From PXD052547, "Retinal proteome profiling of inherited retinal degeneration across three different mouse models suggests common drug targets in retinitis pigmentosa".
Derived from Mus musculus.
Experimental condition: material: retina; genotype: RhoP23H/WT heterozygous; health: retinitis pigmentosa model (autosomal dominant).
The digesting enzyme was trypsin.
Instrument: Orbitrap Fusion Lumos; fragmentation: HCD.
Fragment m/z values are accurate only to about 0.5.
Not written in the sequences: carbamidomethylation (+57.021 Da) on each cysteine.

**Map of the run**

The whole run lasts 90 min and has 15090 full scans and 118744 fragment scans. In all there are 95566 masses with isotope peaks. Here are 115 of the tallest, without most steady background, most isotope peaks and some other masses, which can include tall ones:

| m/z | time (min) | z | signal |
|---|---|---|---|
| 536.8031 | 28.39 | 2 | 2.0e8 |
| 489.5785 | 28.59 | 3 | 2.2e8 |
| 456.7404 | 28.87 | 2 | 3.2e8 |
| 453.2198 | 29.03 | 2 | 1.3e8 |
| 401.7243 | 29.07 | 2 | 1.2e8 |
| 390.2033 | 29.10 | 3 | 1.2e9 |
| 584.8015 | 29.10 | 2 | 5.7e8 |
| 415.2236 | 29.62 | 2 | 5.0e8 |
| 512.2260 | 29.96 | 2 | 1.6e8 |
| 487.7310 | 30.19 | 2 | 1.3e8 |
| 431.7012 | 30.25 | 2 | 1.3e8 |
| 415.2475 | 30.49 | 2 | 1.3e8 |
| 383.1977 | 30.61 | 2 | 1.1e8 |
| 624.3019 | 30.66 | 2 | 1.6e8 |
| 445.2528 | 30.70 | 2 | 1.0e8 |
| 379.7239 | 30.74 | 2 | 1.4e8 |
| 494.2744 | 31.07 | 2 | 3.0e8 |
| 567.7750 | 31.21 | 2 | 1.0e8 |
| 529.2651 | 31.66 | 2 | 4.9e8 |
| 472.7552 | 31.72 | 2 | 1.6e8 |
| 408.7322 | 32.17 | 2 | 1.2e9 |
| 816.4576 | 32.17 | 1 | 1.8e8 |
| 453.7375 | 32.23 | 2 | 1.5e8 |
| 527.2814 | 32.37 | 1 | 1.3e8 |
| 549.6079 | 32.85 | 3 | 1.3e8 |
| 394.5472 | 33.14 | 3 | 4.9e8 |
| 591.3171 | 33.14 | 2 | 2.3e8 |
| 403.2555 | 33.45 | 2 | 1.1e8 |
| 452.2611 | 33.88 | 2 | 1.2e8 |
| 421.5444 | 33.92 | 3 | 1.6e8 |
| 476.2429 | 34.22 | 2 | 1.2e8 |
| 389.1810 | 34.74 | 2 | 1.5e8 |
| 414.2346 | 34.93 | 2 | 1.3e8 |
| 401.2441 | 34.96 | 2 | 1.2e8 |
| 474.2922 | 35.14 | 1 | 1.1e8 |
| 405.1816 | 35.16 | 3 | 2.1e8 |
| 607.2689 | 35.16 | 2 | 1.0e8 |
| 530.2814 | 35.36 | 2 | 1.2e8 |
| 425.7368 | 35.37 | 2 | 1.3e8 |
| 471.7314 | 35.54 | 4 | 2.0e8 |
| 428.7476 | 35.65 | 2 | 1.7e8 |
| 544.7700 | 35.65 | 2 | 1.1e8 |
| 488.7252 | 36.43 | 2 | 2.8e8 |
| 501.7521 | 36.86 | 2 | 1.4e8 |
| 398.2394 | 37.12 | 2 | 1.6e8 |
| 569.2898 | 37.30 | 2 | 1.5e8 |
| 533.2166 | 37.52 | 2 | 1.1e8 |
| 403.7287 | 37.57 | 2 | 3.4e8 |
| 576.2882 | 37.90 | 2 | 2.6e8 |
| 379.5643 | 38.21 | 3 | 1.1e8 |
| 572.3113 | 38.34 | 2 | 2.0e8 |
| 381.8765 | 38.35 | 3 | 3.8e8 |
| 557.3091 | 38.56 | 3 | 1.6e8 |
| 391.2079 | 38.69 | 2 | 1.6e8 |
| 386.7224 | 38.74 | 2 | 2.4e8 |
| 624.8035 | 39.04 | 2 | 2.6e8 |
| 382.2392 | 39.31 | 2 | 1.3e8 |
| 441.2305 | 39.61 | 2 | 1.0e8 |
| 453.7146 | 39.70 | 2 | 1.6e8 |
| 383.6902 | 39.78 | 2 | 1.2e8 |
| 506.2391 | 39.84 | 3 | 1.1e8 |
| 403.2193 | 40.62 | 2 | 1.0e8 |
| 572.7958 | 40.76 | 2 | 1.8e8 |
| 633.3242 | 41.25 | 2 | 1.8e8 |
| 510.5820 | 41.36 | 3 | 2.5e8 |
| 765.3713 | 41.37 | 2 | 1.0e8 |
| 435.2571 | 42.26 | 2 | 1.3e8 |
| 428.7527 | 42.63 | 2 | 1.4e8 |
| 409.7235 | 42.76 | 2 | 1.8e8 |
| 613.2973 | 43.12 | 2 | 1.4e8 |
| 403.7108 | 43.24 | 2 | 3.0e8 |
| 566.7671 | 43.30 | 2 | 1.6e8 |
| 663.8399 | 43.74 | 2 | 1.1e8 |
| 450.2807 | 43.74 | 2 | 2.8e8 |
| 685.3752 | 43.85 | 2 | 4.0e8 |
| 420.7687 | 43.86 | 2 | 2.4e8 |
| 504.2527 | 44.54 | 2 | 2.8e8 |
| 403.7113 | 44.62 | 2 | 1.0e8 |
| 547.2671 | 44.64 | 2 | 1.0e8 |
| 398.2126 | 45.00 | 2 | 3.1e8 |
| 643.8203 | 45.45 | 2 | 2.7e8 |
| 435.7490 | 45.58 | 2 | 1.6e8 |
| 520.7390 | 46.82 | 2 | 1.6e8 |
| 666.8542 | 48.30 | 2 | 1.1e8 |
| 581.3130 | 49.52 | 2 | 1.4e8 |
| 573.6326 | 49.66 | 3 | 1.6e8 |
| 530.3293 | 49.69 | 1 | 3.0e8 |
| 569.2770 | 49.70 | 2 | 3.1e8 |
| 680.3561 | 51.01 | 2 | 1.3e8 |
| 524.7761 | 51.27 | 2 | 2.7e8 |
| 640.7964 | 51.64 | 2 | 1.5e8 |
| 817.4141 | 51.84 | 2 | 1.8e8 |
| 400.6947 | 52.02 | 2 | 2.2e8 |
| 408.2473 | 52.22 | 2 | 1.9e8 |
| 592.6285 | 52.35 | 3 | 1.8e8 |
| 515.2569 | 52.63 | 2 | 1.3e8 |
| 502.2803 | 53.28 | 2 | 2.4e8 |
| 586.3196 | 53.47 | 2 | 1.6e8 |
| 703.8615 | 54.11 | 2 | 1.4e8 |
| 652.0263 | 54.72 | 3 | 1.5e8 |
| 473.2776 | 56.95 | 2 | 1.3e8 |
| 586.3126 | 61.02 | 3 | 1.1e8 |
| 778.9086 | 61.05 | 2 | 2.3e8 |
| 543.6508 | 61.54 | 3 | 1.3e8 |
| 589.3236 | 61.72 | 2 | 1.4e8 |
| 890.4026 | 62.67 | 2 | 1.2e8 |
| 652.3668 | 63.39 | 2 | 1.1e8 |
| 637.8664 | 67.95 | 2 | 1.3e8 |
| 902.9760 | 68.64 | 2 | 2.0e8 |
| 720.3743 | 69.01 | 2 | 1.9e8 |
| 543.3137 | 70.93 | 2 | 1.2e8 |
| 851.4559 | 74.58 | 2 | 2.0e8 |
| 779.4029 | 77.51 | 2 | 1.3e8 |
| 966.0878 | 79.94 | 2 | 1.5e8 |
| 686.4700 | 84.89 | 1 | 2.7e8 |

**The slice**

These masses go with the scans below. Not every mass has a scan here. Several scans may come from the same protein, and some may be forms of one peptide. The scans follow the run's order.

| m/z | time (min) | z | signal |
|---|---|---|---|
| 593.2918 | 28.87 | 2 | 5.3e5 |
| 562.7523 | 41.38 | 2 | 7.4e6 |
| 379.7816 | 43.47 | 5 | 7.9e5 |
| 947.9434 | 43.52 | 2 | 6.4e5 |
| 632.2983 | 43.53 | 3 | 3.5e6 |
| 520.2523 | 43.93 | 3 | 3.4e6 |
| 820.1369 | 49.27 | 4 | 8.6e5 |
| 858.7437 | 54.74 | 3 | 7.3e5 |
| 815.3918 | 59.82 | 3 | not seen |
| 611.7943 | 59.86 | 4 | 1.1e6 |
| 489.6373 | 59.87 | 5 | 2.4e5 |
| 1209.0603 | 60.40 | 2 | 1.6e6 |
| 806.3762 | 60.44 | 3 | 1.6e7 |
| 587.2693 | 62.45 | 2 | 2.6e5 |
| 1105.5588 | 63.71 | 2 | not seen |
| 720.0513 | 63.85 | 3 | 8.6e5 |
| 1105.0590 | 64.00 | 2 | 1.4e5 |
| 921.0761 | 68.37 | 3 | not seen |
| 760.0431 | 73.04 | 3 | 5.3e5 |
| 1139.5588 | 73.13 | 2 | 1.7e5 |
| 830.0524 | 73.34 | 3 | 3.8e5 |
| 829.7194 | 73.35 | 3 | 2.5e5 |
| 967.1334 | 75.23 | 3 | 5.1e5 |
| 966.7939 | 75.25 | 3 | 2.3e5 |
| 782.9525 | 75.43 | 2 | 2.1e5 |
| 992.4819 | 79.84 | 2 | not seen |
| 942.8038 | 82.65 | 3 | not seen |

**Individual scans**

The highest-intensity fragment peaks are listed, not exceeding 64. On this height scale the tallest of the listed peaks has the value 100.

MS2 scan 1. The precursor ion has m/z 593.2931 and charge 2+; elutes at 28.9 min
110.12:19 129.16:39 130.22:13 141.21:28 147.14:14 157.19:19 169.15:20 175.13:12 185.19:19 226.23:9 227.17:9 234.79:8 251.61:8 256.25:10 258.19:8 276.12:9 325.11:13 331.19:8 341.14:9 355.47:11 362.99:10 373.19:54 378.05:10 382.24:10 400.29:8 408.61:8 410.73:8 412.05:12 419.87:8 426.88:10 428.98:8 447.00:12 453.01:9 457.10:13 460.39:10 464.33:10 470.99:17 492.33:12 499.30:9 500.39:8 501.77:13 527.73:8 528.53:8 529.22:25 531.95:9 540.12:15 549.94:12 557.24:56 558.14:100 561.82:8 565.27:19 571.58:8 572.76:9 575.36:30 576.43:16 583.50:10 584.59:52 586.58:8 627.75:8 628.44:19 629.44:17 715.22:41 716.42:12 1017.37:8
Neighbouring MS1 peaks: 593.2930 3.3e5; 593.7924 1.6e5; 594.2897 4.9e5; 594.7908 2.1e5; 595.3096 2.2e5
Interpreted peaks: 147.14 [y1], 276.12 [y2], 373.19 [y3], 460.39 [y4], 557.24 [y5], 628.44 [y6], 715.22 [y7], 1017.37 [y10], 169.15 [b2], 256.25 [b3], 558.14 [b6], 129.16 [y1-H2O], 258.19 [y2-H2O], 325.11 [b4-H2O], 141.21 [a2], 540.12 [b6-H2O or y5-NH3], 584.59 [precursor-H2O^2+], 716.42 [y7 isotope]
Best candidate: APSSQSAPSPEK, probability 0.99

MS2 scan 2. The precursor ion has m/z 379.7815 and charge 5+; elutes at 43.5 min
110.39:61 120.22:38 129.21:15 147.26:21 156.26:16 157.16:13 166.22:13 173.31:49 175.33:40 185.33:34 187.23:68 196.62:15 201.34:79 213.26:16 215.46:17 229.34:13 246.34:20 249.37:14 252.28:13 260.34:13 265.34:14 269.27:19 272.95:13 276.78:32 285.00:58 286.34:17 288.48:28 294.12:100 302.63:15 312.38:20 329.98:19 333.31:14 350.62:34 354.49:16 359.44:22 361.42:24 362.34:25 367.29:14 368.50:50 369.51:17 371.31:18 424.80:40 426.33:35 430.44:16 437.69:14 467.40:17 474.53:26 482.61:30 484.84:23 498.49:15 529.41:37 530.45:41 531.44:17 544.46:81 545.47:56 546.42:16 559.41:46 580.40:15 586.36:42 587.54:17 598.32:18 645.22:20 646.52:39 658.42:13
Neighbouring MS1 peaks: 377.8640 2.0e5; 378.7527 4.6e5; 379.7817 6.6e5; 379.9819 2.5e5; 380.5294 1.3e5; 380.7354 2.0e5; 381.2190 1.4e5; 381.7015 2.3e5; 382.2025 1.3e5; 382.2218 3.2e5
Interpreted peaks: 175.33 [y1], 312.38 [y2], 426.33 [y3], 586.36 [y4], 269.27 [b2], 598.32 [b5], 368.50 [b6^2+], 424.80 [b7^2+], 498.49 [b8^2+], 110.39 [imm H], 120.22 [imm F], 587.54 [y4 isotope]
Best candidate: MHESLHLFNSICNHR, probability 0.99

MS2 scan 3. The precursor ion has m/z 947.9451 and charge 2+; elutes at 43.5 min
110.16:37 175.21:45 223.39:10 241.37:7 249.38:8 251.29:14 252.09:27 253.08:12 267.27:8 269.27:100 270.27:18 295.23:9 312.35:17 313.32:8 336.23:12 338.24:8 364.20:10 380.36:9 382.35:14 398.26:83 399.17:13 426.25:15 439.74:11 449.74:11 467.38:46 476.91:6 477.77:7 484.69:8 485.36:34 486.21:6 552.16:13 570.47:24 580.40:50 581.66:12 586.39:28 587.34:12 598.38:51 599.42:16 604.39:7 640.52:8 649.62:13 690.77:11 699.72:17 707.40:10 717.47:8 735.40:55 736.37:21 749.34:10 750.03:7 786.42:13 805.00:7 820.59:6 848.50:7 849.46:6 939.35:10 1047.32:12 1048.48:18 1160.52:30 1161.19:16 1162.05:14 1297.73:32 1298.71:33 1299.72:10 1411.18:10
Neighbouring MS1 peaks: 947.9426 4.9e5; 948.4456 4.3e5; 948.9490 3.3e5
Same neutral mass as scan 2, at another charge and at about the same time. The peaks in common include that scan's b2, b5, y1, y2, y3 and y4.
Interpreted peaks: 175.21 [y1], 312.35 [y2], 426.25 [y3], 586.39 [y4], 786.42 [y6], 1160.52 [y9], 1297.73 [y10], 649.62 [y10^2+], 269.27 [b2], 398.26 [b3], 485.36 [b4], 598.38 [b5], 735.40 [b6], 848.50 [b7], 295.23 [y2-NH3], 640.52 [y10-H2O^2+], 805.00 [y13-H2O^2+], 251.29 [b2-H2O], 380.36 [b3-H2O], 467.38 [b4-H2O], 580.40 [b5-H2O], 717.47 [b6-H2O], 241.37 [a2], 570.47 [a5], 707.40 [a6], 820.59 [a7], 939.35 [precursor-H2O^2+], 110.16 [imm H], 399.17 [b3 isotope], 486.21 [b4 isotope], 587.34 [y4 isotope], 599.42 [b5 isotope], 736.37 [b6 isotope]
Best candidate: MHESLHLFNSICNHR, probability 0.99

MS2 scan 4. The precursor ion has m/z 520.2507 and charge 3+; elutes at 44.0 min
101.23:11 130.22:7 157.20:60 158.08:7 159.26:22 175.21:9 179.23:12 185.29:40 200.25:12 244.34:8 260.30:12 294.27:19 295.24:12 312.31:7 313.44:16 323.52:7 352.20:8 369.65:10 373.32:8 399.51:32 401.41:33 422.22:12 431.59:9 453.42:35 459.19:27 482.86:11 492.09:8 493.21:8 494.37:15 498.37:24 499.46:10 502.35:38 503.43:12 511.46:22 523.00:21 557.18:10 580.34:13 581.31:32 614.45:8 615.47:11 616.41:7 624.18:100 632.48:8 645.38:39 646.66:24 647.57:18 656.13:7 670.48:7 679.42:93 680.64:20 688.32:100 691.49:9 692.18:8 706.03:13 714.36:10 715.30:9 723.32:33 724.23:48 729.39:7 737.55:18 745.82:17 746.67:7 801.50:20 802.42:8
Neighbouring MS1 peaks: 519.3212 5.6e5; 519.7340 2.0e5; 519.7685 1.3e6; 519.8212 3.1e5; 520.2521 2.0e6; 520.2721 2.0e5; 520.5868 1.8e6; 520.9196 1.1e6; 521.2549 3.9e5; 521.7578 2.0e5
Interpreted peaks: 175.21 [y1], 724.23 [y13^2+], 498.37 [b5], 645.38 [b6], 422.22 [b8^2+], 729.39 [b7-NH3], 185.29 [y3^2+ or b4^2+], 294.27 [b3-H2O or y2-H2O], 615.47 [b12-H2O^2+ or y11-H2O^2+], 624.18 [y11^2+ or b12^2+], 499.46 [b5 isotope]
Best candidate: (-17.03)-QVTGEM(+15.99)TPPLHGHR, probability 0.45; else something unlisted, probability 0.55

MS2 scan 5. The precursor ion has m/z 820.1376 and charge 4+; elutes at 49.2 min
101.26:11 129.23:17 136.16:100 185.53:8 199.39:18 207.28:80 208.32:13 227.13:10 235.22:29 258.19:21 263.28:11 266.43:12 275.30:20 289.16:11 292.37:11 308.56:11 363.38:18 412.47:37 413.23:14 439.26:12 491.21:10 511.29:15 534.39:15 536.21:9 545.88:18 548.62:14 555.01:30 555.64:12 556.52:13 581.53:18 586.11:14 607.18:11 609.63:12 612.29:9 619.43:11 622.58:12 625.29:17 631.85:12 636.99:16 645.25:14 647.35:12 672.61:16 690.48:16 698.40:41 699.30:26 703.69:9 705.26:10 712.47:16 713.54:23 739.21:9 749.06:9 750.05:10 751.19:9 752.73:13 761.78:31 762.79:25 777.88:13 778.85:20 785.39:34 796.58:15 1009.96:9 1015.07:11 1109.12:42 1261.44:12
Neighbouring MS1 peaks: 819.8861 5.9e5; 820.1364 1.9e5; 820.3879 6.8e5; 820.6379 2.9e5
Interpreted peaks: 275.30 [y2], 412.47 [y3], 511.29 [y4], 796.58 [y7], 555.64 [y10^2+], 750.05 [y13^2+], 548.62 [y15^3+], 235.22 [b2], 363.38 [b3], 712.47 [b13^2+], 761.78 [b14^2+], 129.23 [y1-H2O], 258.19 [y2-NH3], 207.28 [a2], 619.43 [y11^2+ or y17^3+], 136.16 [imm Y]
Best candidate: AYQETSGHLESGYVISGTCQPSEGN(+0.98)LVHQK, probability 0.75; else AYQETSGHLESGYVISGTCQPSEGNLVHQ(+0.98)K, probability 0.10; else AYQETSGHLESGYVISGTCQPSEGNLVHQK with an M+1 precursor, probability 0.05

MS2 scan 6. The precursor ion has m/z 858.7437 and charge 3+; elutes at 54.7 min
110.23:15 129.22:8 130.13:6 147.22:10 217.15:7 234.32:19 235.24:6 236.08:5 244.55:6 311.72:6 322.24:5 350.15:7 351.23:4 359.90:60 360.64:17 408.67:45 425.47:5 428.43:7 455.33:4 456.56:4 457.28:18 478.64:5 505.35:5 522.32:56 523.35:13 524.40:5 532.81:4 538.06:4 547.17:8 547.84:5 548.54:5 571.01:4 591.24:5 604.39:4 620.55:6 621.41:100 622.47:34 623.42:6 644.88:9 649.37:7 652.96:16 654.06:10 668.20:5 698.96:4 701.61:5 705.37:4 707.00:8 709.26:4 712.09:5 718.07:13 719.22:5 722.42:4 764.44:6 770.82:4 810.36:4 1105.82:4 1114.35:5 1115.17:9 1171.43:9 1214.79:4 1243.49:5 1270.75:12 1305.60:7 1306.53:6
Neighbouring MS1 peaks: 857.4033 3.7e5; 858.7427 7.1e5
Interpreted peaks: 147.22 [y1], 234.32 [y2], 1305.60 [y11], 718.07 [y12^2+], 522.32 [b4], 621.41 [b5], 359.90 [b6^2+], 408.67 [b7^2+], 571.01 [b10^2+], 1171.43 [b20^2+], 1214.79 [b21^2+], 604.39 [b5-NH3], 129.22 [a1 or y1-H2O], 110.23 [imm H], 523.35 [b4 isotope], 622.47 [b5 isotope], 1306.53 [y11 isotope]
Best candidate: RSYDVPPPPMEPDHPFYSN(+0.98)ISK, probability 0.50; else RSYDVPPPPMEPDHPFYSNISK with an M+1 precursor, probability 0.30; else something unlisted, probability 0.20

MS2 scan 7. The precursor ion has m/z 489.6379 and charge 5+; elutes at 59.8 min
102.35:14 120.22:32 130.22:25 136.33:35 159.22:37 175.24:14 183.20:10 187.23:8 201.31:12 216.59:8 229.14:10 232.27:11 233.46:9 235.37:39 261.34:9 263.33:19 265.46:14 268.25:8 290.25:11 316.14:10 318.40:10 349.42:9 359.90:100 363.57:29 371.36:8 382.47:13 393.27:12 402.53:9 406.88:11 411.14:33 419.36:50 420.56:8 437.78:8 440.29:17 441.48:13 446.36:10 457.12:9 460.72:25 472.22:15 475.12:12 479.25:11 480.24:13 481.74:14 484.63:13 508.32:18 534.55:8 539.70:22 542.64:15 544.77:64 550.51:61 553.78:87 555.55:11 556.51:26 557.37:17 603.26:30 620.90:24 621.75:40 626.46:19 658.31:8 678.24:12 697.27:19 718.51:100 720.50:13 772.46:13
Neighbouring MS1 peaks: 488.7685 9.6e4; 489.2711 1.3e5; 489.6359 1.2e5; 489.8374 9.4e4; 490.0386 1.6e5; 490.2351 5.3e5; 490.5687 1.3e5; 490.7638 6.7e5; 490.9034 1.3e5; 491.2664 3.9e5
Interpreted peaks: 175.24 [y1], 440.29 [y3], 626.46 [y4], 406.88 [b7^2+], 556.51 [b9^2+], 620.90 [b10^2+], 290.25 [a3], 159.22 [imm W]
Best candidate: YPGDHELLWEVEGVGHWHQR, probability 0.99

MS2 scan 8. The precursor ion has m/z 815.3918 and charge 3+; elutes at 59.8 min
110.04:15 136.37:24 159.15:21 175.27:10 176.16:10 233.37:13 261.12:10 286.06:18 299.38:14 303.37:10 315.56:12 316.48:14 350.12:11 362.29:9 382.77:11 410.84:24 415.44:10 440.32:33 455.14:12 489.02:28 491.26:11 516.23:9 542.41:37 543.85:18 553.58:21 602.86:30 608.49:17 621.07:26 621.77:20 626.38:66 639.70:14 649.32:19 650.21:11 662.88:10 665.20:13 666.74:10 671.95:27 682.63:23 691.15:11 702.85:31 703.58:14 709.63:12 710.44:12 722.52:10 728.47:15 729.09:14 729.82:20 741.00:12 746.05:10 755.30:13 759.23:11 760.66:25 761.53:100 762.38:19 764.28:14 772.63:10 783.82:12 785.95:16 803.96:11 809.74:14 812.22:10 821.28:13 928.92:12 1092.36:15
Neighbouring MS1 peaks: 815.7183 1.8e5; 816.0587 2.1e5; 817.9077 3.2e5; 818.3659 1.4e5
Same neutral mass as scan 7, in a different charge state and at about the same time. Shared peaks include scan 7's b10^2+, y1, y3 and y4.
Interpreted peaks: 175.27 [y1], 303.37 [y2], 440.32 [y3], 626.38 [y4], 410.84 [y6^2+], 602.86 [y10^2+], 760.66 [y12^2+], 761.53 [y19^3+], 261.12 [b2], 350.12 [b6^2+], 812.22 [b7], 621.07 [b10^2+], 286.06 [y2-NH3 or b5^2+], 809.74 [precursor-H2O^3+], 110.04 [imm H], 159.15 [imm W]
Best candidate: YPGDHELLWEVEGVGHWHQR, probability 0.99

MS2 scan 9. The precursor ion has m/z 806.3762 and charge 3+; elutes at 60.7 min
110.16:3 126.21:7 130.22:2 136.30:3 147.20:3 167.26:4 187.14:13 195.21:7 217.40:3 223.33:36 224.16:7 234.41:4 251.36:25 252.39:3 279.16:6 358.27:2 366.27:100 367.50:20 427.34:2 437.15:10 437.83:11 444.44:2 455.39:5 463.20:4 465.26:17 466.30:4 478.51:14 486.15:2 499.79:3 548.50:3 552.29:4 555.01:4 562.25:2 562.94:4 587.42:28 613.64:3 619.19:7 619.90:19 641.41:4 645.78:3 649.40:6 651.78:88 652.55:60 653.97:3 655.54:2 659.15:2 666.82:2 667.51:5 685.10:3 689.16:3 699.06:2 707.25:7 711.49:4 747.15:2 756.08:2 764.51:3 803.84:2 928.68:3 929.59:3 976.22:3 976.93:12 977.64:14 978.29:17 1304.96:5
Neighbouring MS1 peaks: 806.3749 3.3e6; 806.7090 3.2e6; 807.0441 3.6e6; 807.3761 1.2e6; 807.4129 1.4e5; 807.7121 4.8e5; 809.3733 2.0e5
Interpreted peaks: 147.20 [y1], 234.41 [y2], 711.49 [y6], 478.51 [y8^2+], 587.42 [y15^3+], 928.68 [y16^2+], 976.93 [y17^2+], 651.78 [y17^3+], 251.36 [b2], 366.27 [b3], 465.26 [b4], 562.25 [b5], 130.22 [y1-NH3], 444.44 [y4-NH3], 641.41 [b6-H2O], 223.33 [a2], 110.16 [imm H], 136.30 [imm Y], 466.30 [b4 isotope]
Best candidate: SYDVPPPPMEPDHPFYSNISK, probability 0.99

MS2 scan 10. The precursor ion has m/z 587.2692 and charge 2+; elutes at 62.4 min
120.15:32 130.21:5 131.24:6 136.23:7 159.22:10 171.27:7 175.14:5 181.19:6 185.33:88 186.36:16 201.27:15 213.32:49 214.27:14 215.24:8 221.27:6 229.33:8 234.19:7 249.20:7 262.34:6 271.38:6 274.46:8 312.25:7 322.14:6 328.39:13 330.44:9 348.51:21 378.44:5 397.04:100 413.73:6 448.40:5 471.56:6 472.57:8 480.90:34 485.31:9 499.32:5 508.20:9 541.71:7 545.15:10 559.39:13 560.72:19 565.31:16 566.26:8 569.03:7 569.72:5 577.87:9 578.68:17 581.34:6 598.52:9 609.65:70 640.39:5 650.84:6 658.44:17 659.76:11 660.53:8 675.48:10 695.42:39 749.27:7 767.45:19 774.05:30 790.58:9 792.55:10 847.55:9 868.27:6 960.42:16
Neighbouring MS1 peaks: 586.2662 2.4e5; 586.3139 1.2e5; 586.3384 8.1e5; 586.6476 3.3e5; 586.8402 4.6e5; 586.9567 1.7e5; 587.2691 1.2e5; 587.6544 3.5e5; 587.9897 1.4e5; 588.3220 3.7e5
Interpreted peaks: 175.14 [y1], 322.14 [y2], 565.31 [y4], 767.45 [y6], 131.24 [a2], 581.34 [a6], 508.20 [y3 or y8^2+], 578.68 [precursor-H2O^2+], 120.15 [imm F]
Best candidate: SAFTSDGWFR, probability 0.99

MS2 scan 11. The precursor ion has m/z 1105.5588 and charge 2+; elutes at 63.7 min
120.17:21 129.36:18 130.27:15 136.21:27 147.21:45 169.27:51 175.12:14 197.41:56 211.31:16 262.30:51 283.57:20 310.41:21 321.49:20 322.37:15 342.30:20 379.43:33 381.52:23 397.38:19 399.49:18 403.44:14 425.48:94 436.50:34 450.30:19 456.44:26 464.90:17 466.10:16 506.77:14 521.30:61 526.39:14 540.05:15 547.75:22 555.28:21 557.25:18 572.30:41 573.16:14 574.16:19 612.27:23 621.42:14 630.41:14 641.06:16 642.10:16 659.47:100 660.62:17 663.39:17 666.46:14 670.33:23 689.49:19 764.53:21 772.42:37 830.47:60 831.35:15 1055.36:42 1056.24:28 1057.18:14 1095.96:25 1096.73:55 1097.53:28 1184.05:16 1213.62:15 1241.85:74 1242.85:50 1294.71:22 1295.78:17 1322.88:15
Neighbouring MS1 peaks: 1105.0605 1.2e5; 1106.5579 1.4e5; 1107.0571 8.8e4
Interpreted peaks: 147.21 [y1], 450.30 [y4], 521.30 [y5], 830.47 [y8], 1294.71 [y13], 197.41 [b2], 555.28 [b5], 169.27 [a2], 1095.96 [precursor-H2O^2+], 120.17 [imm F], 831.35 [y8 isotope], 1295.78 [y13 isotope]
Best candidate: VPPFNSSGEPGNPVPLVAESSK with an M+1 precursor, probability 0.85; else VPPFNSSGEPGN(+0.98)PVPLVAESSK, probability 0.05
A deamidated peptide is hard to tell from a heavier isotope of the unmodified one.

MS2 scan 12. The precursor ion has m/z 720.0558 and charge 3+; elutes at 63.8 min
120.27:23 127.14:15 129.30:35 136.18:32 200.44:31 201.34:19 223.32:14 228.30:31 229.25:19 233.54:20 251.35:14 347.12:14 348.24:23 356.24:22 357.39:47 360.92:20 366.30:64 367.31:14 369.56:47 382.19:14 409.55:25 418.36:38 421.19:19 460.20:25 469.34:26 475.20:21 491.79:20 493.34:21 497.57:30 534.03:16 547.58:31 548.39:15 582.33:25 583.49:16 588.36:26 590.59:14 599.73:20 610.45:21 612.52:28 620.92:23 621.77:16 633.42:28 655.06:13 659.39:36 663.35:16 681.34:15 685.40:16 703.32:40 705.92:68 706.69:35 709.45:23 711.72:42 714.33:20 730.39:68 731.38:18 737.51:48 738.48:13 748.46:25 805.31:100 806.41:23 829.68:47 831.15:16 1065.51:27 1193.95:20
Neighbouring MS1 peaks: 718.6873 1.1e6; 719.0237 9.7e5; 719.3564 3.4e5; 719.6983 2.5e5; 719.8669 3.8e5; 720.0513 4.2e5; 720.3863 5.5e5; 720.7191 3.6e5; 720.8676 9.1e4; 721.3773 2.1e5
Interpreted peaks: 633.42 [y5], 748.46 [y6], 805.31 [y7], 1065.51 [y9], 711.72 [y12^2+], 228.30 [b2], 356.24 [b3], 737.51 [b6], 369.56 [b6^2+], 547.58 [b9^2+], 620.92 [b10^2+], 705.92 [b12^2+], 714.33 [precursor-H2O^3+], 120.27 [imm F], 738.48 [b6 isotope], 806.41 [y7 isotope]
Best candidate: NLKPIK(+43.01)PMQFLGDEETVR, probability 0.85; else something unlisted, probability 0.15

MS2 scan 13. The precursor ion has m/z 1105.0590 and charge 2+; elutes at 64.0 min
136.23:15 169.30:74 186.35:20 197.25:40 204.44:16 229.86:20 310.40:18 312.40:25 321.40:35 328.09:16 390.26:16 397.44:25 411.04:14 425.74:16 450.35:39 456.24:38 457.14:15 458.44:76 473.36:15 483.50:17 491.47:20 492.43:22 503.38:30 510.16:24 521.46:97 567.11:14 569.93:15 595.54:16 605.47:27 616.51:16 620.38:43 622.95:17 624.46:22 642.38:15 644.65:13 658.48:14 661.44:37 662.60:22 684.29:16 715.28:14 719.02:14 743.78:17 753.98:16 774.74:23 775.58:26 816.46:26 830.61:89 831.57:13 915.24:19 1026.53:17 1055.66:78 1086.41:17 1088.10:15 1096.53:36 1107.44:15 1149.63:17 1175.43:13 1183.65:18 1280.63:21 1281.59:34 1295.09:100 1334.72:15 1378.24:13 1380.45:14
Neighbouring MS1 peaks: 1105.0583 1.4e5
Interpreted peaks: 321.40 [y3], 450.35 [y4], 521.46 [y5], 620.38 [y6], 830.61 [y8], 1026.53 [y10], 1295.09 [y13], 1055.66 [y21^2+], 197.25 [b2], 642.38 [b6], 1183.65 [b12], 1280.63 [b13], 503.38 [y5-H2O], 624.46 [b6-H2O], 169.30 [a2], 1096.53 [precursor-H2O^2+], 831.57 [y8 isotope]
Best candidate: VPPFNSSGEPGNPVPLVAESSK, probability 0.99

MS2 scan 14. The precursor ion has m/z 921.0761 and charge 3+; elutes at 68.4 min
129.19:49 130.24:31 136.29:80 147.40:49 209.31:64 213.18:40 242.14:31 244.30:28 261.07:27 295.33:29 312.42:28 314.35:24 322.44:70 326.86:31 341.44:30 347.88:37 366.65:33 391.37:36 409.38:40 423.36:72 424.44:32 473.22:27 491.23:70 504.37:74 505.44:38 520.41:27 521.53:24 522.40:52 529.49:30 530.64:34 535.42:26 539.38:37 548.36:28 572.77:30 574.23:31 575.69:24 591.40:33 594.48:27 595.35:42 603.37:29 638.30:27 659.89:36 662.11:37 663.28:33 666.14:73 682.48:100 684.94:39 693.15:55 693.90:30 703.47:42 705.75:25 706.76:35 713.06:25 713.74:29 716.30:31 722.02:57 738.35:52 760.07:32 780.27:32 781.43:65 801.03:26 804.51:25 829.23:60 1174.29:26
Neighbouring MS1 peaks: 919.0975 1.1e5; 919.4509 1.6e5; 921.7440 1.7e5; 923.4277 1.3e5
Interpreted peaks: 147.40 [y1], 423.36 [y3], 595.35 [y5], 781.43 [y7], 722.02 [y13^2+], 209.31 [b2], 322.44 [b3], 409.38 [b4], 522.40 [b5], 682.48 [b6], 129.19 [y1-H2O], 520.41 [y4-H2O], 713.06 [y13-H2O^2+], 391.37 [y7^2+ or b4-H2O], 136.29 [imm Y]
Best candidate: AHLSICFPDYDGPNTYEDAGN(+0.98)YIK, probability 0.90

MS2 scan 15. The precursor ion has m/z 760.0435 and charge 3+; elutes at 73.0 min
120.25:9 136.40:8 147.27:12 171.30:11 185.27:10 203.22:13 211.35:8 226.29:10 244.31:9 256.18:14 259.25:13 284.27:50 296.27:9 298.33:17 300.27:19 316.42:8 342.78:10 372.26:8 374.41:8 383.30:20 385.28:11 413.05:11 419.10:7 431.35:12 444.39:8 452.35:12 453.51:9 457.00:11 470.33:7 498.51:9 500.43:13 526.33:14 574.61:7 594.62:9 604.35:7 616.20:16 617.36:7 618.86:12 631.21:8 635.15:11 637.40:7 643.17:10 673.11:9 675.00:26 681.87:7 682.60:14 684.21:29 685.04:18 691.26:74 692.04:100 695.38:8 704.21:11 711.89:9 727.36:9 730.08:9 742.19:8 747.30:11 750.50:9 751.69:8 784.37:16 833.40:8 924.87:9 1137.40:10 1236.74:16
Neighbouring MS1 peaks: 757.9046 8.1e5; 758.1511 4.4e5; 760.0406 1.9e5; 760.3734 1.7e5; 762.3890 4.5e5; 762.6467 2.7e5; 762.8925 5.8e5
Interpreted peaks: 342.78 [y6^2+], 457.00 [y8^2+], 594.62 [y11^2+], 643.17 [y12^2+], 691.26 [y13^2+], 259.25 [b2], 372.26 [b3], 784.37 [b7], 385.28 [y3-H2O], 675.00 [b13-H2O^2+], 500.43 [y4 or y9^2+], 684.21 [b13^2+ or y6]
Best candidate: EELPSDLLPPTSSPMPSPMPR, probability 0.99

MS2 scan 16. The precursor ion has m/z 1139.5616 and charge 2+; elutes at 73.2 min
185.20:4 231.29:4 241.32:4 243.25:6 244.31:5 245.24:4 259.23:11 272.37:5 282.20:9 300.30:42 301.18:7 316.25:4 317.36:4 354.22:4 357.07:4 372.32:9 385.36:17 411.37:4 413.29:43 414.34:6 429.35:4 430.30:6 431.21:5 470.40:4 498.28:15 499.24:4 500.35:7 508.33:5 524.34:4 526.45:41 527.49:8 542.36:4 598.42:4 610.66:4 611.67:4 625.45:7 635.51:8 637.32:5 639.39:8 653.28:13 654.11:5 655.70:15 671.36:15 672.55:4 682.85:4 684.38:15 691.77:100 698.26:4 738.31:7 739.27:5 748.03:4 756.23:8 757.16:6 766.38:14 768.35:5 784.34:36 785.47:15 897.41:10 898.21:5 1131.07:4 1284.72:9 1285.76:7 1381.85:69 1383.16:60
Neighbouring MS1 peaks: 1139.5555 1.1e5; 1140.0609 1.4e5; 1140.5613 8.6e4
Same neutral mass as scan 15, at another charge and at about the same time. Recurring here: that scan's b2, b3 and b7.
Interpreted peaks: 272.37 [y2], 500.35 [y4], 684.38 [y6], 1284.72 [y12], 1381.85 [y13], 691.77 [y13^2+], 748.03 [y14^2+], 259.23 [b2], 372.32 [b3], 671.36 [b6], 784.34 [b7], 897.41 [b8], 385.36 [y3-H2O], 241.32 [b2-H2O], 354.22 [b3-H2O], 653.28 [b6-H2O], 766.38 [b7-H2O], 231.29 [a2], 654.11 [b6-H2O isotope], 672.55 [b6 isotope], 785.47 [b7 isotope], 1285.76 [y12 isotope]
Best candidate: EELPSDLLPPTSSPMPSPMPR, probability 0.90

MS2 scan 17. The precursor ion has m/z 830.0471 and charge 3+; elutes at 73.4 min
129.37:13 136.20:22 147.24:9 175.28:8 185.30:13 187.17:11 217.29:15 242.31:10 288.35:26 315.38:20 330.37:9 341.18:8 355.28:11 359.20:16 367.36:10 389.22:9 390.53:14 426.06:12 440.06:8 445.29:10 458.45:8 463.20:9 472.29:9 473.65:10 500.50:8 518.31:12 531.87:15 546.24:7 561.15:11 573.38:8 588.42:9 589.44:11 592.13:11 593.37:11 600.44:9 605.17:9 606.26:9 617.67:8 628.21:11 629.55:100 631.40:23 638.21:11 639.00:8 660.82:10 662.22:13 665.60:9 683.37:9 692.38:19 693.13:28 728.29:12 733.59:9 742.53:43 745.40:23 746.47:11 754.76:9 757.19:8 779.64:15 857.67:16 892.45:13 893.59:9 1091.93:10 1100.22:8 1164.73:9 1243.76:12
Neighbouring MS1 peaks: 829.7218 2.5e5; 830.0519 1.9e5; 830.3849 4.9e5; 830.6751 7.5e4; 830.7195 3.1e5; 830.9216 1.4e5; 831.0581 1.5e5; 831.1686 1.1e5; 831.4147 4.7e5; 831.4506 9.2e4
Interpreted peaks: 147.24 [y1], 389.22 [y3], 518.31 [y4], 631.40 [y5], 745.40 [y6], 892.45 [y7], 617.67 [y10^2+], 857.67 [y14^2+], 589.44 [b5], 628.21 [b11^2+], 693.13 [b12^2+], 742.53 [b13^2+], 500.50 [y4-H2O], 728.29 [y6-NH3], 757.19 [b7-H2O], 136.20 [imm Y], 746.47 [y6 isotope], 893.59 [y7 isotope]
Best candidate: SKDEEADSDN(+0.98)YEVLFNLEELK, probability 0.80; else something unlisted, probability 0.20

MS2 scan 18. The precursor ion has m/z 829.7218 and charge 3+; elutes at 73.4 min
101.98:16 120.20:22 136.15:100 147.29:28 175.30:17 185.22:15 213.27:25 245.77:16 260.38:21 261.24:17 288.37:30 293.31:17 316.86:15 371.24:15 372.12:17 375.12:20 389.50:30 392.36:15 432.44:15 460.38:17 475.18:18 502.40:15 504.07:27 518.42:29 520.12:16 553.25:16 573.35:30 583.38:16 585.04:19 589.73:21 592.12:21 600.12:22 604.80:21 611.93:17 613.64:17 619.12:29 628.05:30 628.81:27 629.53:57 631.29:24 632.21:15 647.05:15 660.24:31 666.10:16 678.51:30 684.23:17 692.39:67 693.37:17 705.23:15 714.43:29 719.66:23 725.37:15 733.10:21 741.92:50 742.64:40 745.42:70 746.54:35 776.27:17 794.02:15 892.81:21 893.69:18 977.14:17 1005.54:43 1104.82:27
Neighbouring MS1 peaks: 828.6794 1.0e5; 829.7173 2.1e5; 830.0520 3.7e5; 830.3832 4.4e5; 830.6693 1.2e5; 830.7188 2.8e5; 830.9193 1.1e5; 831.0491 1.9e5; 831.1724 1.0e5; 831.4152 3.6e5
Interpreted peaks: 147.29 [y1], 260.38 [y2], 389.50 [y3], 518.42 [y4], 631.29 [y5], 745.42 [y6], 1005.54 [y8], 1104.82 [y9], 460.38 [b4], 660.24 [b6], 628.05 [b11^2+], 692.39 [b12^2+], 741.92 [b13^2+], 371.24 [y3-H2O], 733.10 [b13-H2O^2+], 120.20 [imm F], 136.15 [imm Y], 746.54 [y6 isotope]
Best candidate: SKDEEADSDNYEVLFNLEELK, probability 0.99

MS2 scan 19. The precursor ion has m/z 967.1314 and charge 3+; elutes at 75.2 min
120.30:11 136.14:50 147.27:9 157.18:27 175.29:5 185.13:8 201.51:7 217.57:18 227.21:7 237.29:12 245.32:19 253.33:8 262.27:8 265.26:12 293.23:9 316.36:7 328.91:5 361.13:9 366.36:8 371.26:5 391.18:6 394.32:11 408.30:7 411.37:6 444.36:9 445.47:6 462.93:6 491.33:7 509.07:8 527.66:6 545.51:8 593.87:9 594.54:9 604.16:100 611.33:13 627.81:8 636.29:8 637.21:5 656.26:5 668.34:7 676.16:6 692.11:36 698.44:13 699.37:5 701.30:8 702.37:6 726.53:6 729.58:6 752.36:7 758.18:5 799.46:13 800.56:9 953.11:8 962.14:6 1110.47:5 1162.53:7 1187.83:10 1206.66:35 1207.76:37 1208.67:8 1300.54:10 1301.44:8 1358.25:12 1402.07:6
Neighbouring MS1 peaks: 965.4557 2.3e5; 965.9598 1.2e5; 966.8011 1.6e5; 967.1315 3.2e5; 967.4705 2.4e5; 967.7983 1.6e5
Interpreted peaks: 147.27 [y1], 262.27 [y2], 611.33 [y5], 698.44 [y6], 799.46 [y7], 1206.66 [y10], 604.16 [y10^2+], 668.34 [y11^2+], 185.13 [b2], 593.87 [b10^2+], 701.30 [b12^2+], 962.14 [y16-H2O^2+], 692.11 [b12-H2O^2+], 157.18 [a2], 120.30 [imm F], 136.14 [imm Y], 699.37 [y6 isotope]
Best candidate: AIYDIERPDLITYEPFYTSGYEDK with an M+1 precursor, probability 0.70; else something unlisted, probability 0.30

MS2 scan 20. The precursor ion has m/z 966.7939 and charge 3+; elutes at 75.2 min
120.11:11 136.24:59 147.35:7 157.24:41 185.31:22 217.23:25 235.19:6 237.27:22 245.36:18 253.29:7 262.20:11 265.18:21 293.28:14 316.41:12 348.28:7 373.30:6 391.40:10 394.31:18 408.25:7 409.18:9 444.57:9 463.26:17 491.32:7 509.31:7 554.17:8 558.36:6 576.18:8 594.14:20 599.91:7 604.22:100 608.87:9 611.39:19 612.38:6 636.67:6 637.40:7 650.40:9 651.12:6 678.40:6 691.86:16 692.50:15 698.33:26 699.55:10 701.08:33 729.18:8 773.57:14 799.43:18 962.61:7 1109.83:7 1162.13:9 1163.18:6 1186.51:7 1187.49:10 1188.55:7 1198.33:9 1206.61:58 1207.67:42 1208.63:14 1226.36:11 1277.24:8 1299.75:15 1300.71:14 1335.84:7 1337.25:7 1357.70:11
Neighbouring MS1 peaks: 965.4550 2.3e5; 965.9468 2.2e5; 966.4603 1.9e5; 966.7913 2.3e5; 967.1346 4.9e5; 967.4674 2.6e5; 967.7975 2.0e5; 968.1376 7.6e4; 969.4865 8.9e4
Interpreted peaks: 147.35 [y1], 262.20 [y2], 391.40 [y3], 554.17 [y4], 611.39 [y5], 698.33 [y6], 799.43 [y7], 1206.61 [y10], 604.22 [y10^2+], 1162.13 [y19^2+], 1357.70 [y22^2+], 185.31 [b2], 348.28 [b3], 463.26 [b4], 594.14 [b10^2+], 1299.75 [b11], 650.40 [b11^2+], 701.08 [b12^2+], 373.30 [y3-H2O], 558.36 [b5-H2O], 691.86 [b12-H2O^2+], 773.57 [b13-H2O^2+], 157.24 [a2], 120.11 [imm F], 136.24 [imm Y], 612.38 [y5 isotope], 1207.67 [y10 isotope], 1300.71 [b11 isotope]
Best candidate: AIYDIERPDLITYEPFYTSGYEDK, probability 0.99

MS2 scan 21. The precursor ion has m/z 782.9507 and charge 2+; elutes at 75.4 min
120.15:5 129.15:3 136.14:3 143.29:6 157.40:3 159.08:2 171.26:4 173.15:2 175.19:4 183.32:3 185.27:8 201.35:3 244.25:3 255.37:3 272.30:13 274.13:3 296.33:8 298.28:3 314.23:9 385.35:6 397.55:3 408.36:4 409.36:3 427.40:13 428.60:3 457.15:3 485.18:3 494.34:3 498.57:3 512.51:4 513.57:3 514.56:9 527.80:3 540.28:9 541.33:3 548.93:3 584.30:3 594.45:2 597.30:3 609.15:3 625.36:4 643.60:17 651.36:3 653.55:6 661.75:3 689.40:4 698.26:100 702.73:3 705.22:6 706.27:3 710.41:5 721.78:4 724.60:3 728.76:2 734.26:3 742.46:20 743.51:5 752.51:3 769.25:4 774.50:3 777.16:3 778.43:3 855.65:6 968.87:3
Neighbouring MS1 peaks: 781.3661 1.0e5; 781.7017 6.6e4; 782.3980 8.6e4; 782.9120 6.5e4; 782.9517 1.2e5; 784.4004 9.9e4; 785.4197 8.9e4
Interpreted peaks: 175.19 [y1], 272.30 [y2], 385.35 [y3], 514.56 [y4], 643.60 [y5], 742.46 [y6], 855.65 [y7], 698.26 [y12^2+], 171.26 [b2], 724.60 [y6-H2O], 143.29 [a2], 743.51 [y6 isotope]
Best candidate: AVPSELLLVEEIPR, probability 0.99

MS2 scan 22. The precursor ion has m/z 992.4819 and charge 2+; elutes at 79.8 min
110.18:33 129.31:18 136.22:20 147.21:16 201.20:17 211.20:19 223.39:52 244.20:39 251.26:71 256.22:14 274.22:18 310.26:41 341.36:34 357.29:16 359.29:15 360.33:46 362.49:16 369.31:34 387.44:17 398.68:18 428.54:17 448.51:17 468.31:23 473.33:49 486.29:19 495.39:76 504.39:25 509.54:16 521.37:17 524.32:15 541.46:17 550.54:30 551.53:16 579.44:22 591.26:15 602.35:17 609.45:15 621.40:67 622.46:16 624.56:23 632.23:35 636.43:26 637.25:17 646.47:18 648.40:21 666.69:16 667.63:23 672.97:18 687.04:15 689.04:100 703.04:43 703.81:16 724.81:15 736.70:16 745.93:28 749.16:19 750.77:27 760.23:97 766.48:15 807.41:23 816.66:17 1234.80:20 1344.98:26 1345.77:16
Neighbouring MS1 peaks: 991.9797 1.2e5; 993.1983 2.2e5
Interpreted peaks: 147.21 [y1], 524.32 [y4], 621.40 [y5], 807.41 [y7], 1234.80 [y11], 360.33 [b3], 473.33 [b4], 636.43 [b5], 129.31 [y1-H2O], 136.22 [imm Y], 622.46 [y5 isotope]
Best candidate: DDELYILTNVGEPTEFK with an M+1 precursor, probability 0.85; else something unlisted, probability 0.15

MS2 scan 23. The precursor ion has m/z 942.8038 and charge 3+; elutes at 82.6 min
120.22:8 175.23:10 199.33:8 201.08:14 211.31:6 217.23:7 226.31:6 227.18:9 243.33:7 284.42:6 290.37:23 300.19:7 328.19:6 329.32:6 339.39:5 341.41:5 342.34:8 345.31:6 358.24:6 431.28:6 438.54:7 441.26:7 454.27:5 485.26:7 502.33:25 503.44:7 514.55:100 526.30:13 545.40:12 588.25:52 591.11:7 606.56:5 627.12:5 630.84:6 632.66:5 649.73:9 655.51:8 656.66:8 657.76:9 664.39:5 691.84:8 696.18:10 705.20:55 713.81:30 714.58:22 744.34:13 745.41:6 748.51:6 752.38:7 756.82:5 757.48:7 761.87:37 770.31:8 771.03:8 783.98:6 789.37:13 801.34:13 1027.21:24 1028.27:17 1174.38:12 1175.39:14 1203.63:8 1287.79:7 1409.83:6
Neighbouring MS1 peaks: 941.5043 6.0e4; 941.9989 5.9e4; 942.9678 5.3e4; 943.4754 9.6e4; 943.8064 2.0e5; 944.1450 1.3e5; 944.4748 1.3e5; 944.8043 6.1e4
Interpreted peaks: 175.23 [y1], 290.37 [y2], 502.33 [y4], 744.34 [y7], 801.34 [y8], 1027.21 [y10], 514.55 [y10^2+], 1174.38 [y11], 588.25 [y11^2+], 1287.79 [y12], 342.34 [b3], 770.31 [b7], 713.81 [b13^2+], 691.84 [y13-H2O^2+], 752.38 [b7-H2O], 705.20 [b13-H2O^2+], 201.08 [a2], 761.87 [b14-H2O^2+ or b14-NH3^2+], 120.22 [imm F], 503.44 [y4 isotope], 745.41 [y7 isotope], 1028.27 [y10 isotope]
Best candidate: EVLSGFHVVLEDTLLFPEGGGQPDDR, probability 0.90

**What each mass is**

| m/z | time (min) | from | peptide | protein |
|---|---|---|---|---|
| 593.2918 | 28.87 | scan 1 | APSSQSAPSPEK | Dhrs13 |
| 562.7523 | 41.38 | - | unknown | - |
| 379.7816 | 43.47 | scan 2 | MHESLHLFNSICNHR | Gnat1 |
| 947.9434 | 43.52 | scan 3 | MHESLHLFNSICNHR | Gnat1 |
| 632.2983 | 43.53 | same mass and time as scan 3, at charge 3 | MHESLHLFNSICNHR | Gnat1 |
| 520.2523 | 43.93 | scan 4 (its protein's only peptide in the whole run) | (-17.03)-QVTGEM(+15.99)TPPLHGHR (only a guess) | Robo3, if the peptide is right (rests on one peptide) |
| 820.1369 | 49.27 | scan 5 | AYQETSGHLESGYVISGTCQPSEGN(+0.98)LVHQK (modification uncertain) | Map4 |
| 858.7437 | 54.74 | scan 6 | RSYDVPPPPMEPDHPFYSN(+0.98)ISK (uncertain) | Pgam1, if the peptide is right |
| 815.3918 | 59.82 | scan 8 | YPGDHELLWEVEGVGHWHQR | Fam169a |
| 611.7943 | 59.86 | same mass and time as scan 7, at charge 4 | YPGDHELLWEVEGVGHWHQR | Fam169a |
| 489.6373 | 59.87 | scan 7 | YPGDHELLWEVEGVGHWHQR | Fam169a |
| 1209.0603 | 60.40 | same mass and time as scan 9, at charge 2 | SYDVPPPPMEPDHPFYSNISK | Pgam1 |
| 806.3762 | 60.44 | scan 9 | SYDVPPPPMEPDHPFYSNISK | Pgam1 |
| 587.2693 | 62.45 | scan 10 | SAFTSDGWFR | Acsf3 |
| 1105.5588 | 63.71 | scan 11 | VPPFNSSGEPGNPVPLVAESSK with an M+1 precursor | Fam169a |
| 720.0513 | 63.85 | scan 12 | NLKPIK(+43.01)PMQFLGDEETVR | Pgam1 |
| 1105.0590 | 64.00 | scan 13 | VPPFNSSGEPGNPVPLVAESSK | Fam169a |
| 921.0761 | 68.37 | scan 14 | AHLSICFPDYDGPNTYEDAGN(+0.98)YIK | Gnat1 |
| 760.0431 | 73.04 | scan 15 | EELPSDLLPPTSSPMPSPMPR | Map4 |
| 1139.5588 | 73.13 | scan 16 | EELPSDLLPPTSSPMPSPMPR | Map4 |
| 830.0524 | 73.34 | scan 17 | SKDEEADSDN(+0.98)YEVLFNLEELK (uncertain) | Prepl, if the peptide is right |
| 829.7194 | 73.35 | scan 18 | SKDEEADSDNYEVLFNLEELK | Prepl |
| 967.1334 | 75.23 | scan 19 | AIYDIERPDLITYEPFYTSGYEDK with an M+1 precursor (uncertain) | Ablim1, if the peptide is right |
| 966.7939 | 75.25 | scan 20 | AIYDIERPDLITYEPFYTSGYEDK | Ablim1 |
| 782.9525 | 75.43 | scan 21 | AVPSELLLVEEIPR | Acsf3 |
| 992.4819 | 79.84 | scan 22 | DDELYILTNVGEPTEFK with an M+1 precursor | Prepl |
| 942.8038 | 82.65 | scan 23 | EVLSGFHVVLEDTLLFPEGGGQPDDR | Aarsd1 |

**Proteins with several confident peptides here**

- Scans 2, 3 and 14: 2 peptides of Guanine nucleotide-binding protein G(t) subunit alpha-1 (Gnat1, P20612). These scans cover residues 239-253 and 277-300 of its 350 residues.
- Scans 5, 15 and 16: 2 peptides of Microtubule-associated protein (Map4, E9PZ43). These scans cover residues 100-129 and 322-342 of its 933 residues.
- Scans 7, 8, 11 and 13: 2 peptides of Soluble lamin-associated protein of 75 kDa (Fam169a, Q5XG69). These scans cover residues 232-251 and 456-477 of its 665 residues.
- Scans 9 and 12: 2 peptides of Phosphoglycerate mutase 1 (Pgam1, Q9DBJ1). These scans cover residues 118-138 and 223-240 of its 254 residues. Scan 6 may belong here too.
- Scans 10 and 21: 2 peptides of Malonate--CoA ligase ACSF3, mitochondrial (Acsf3, Q3URE1). These scans cover residues 443-452 and 543-556 of its 583 residues.
- Scans 18 and 22: 2 peptides of Prolyl endopeptidase-like (Prepl, Q8C167). These scans cover residues 130-150 and 305-321 of its 725 residues. Scan 17 may belong here too.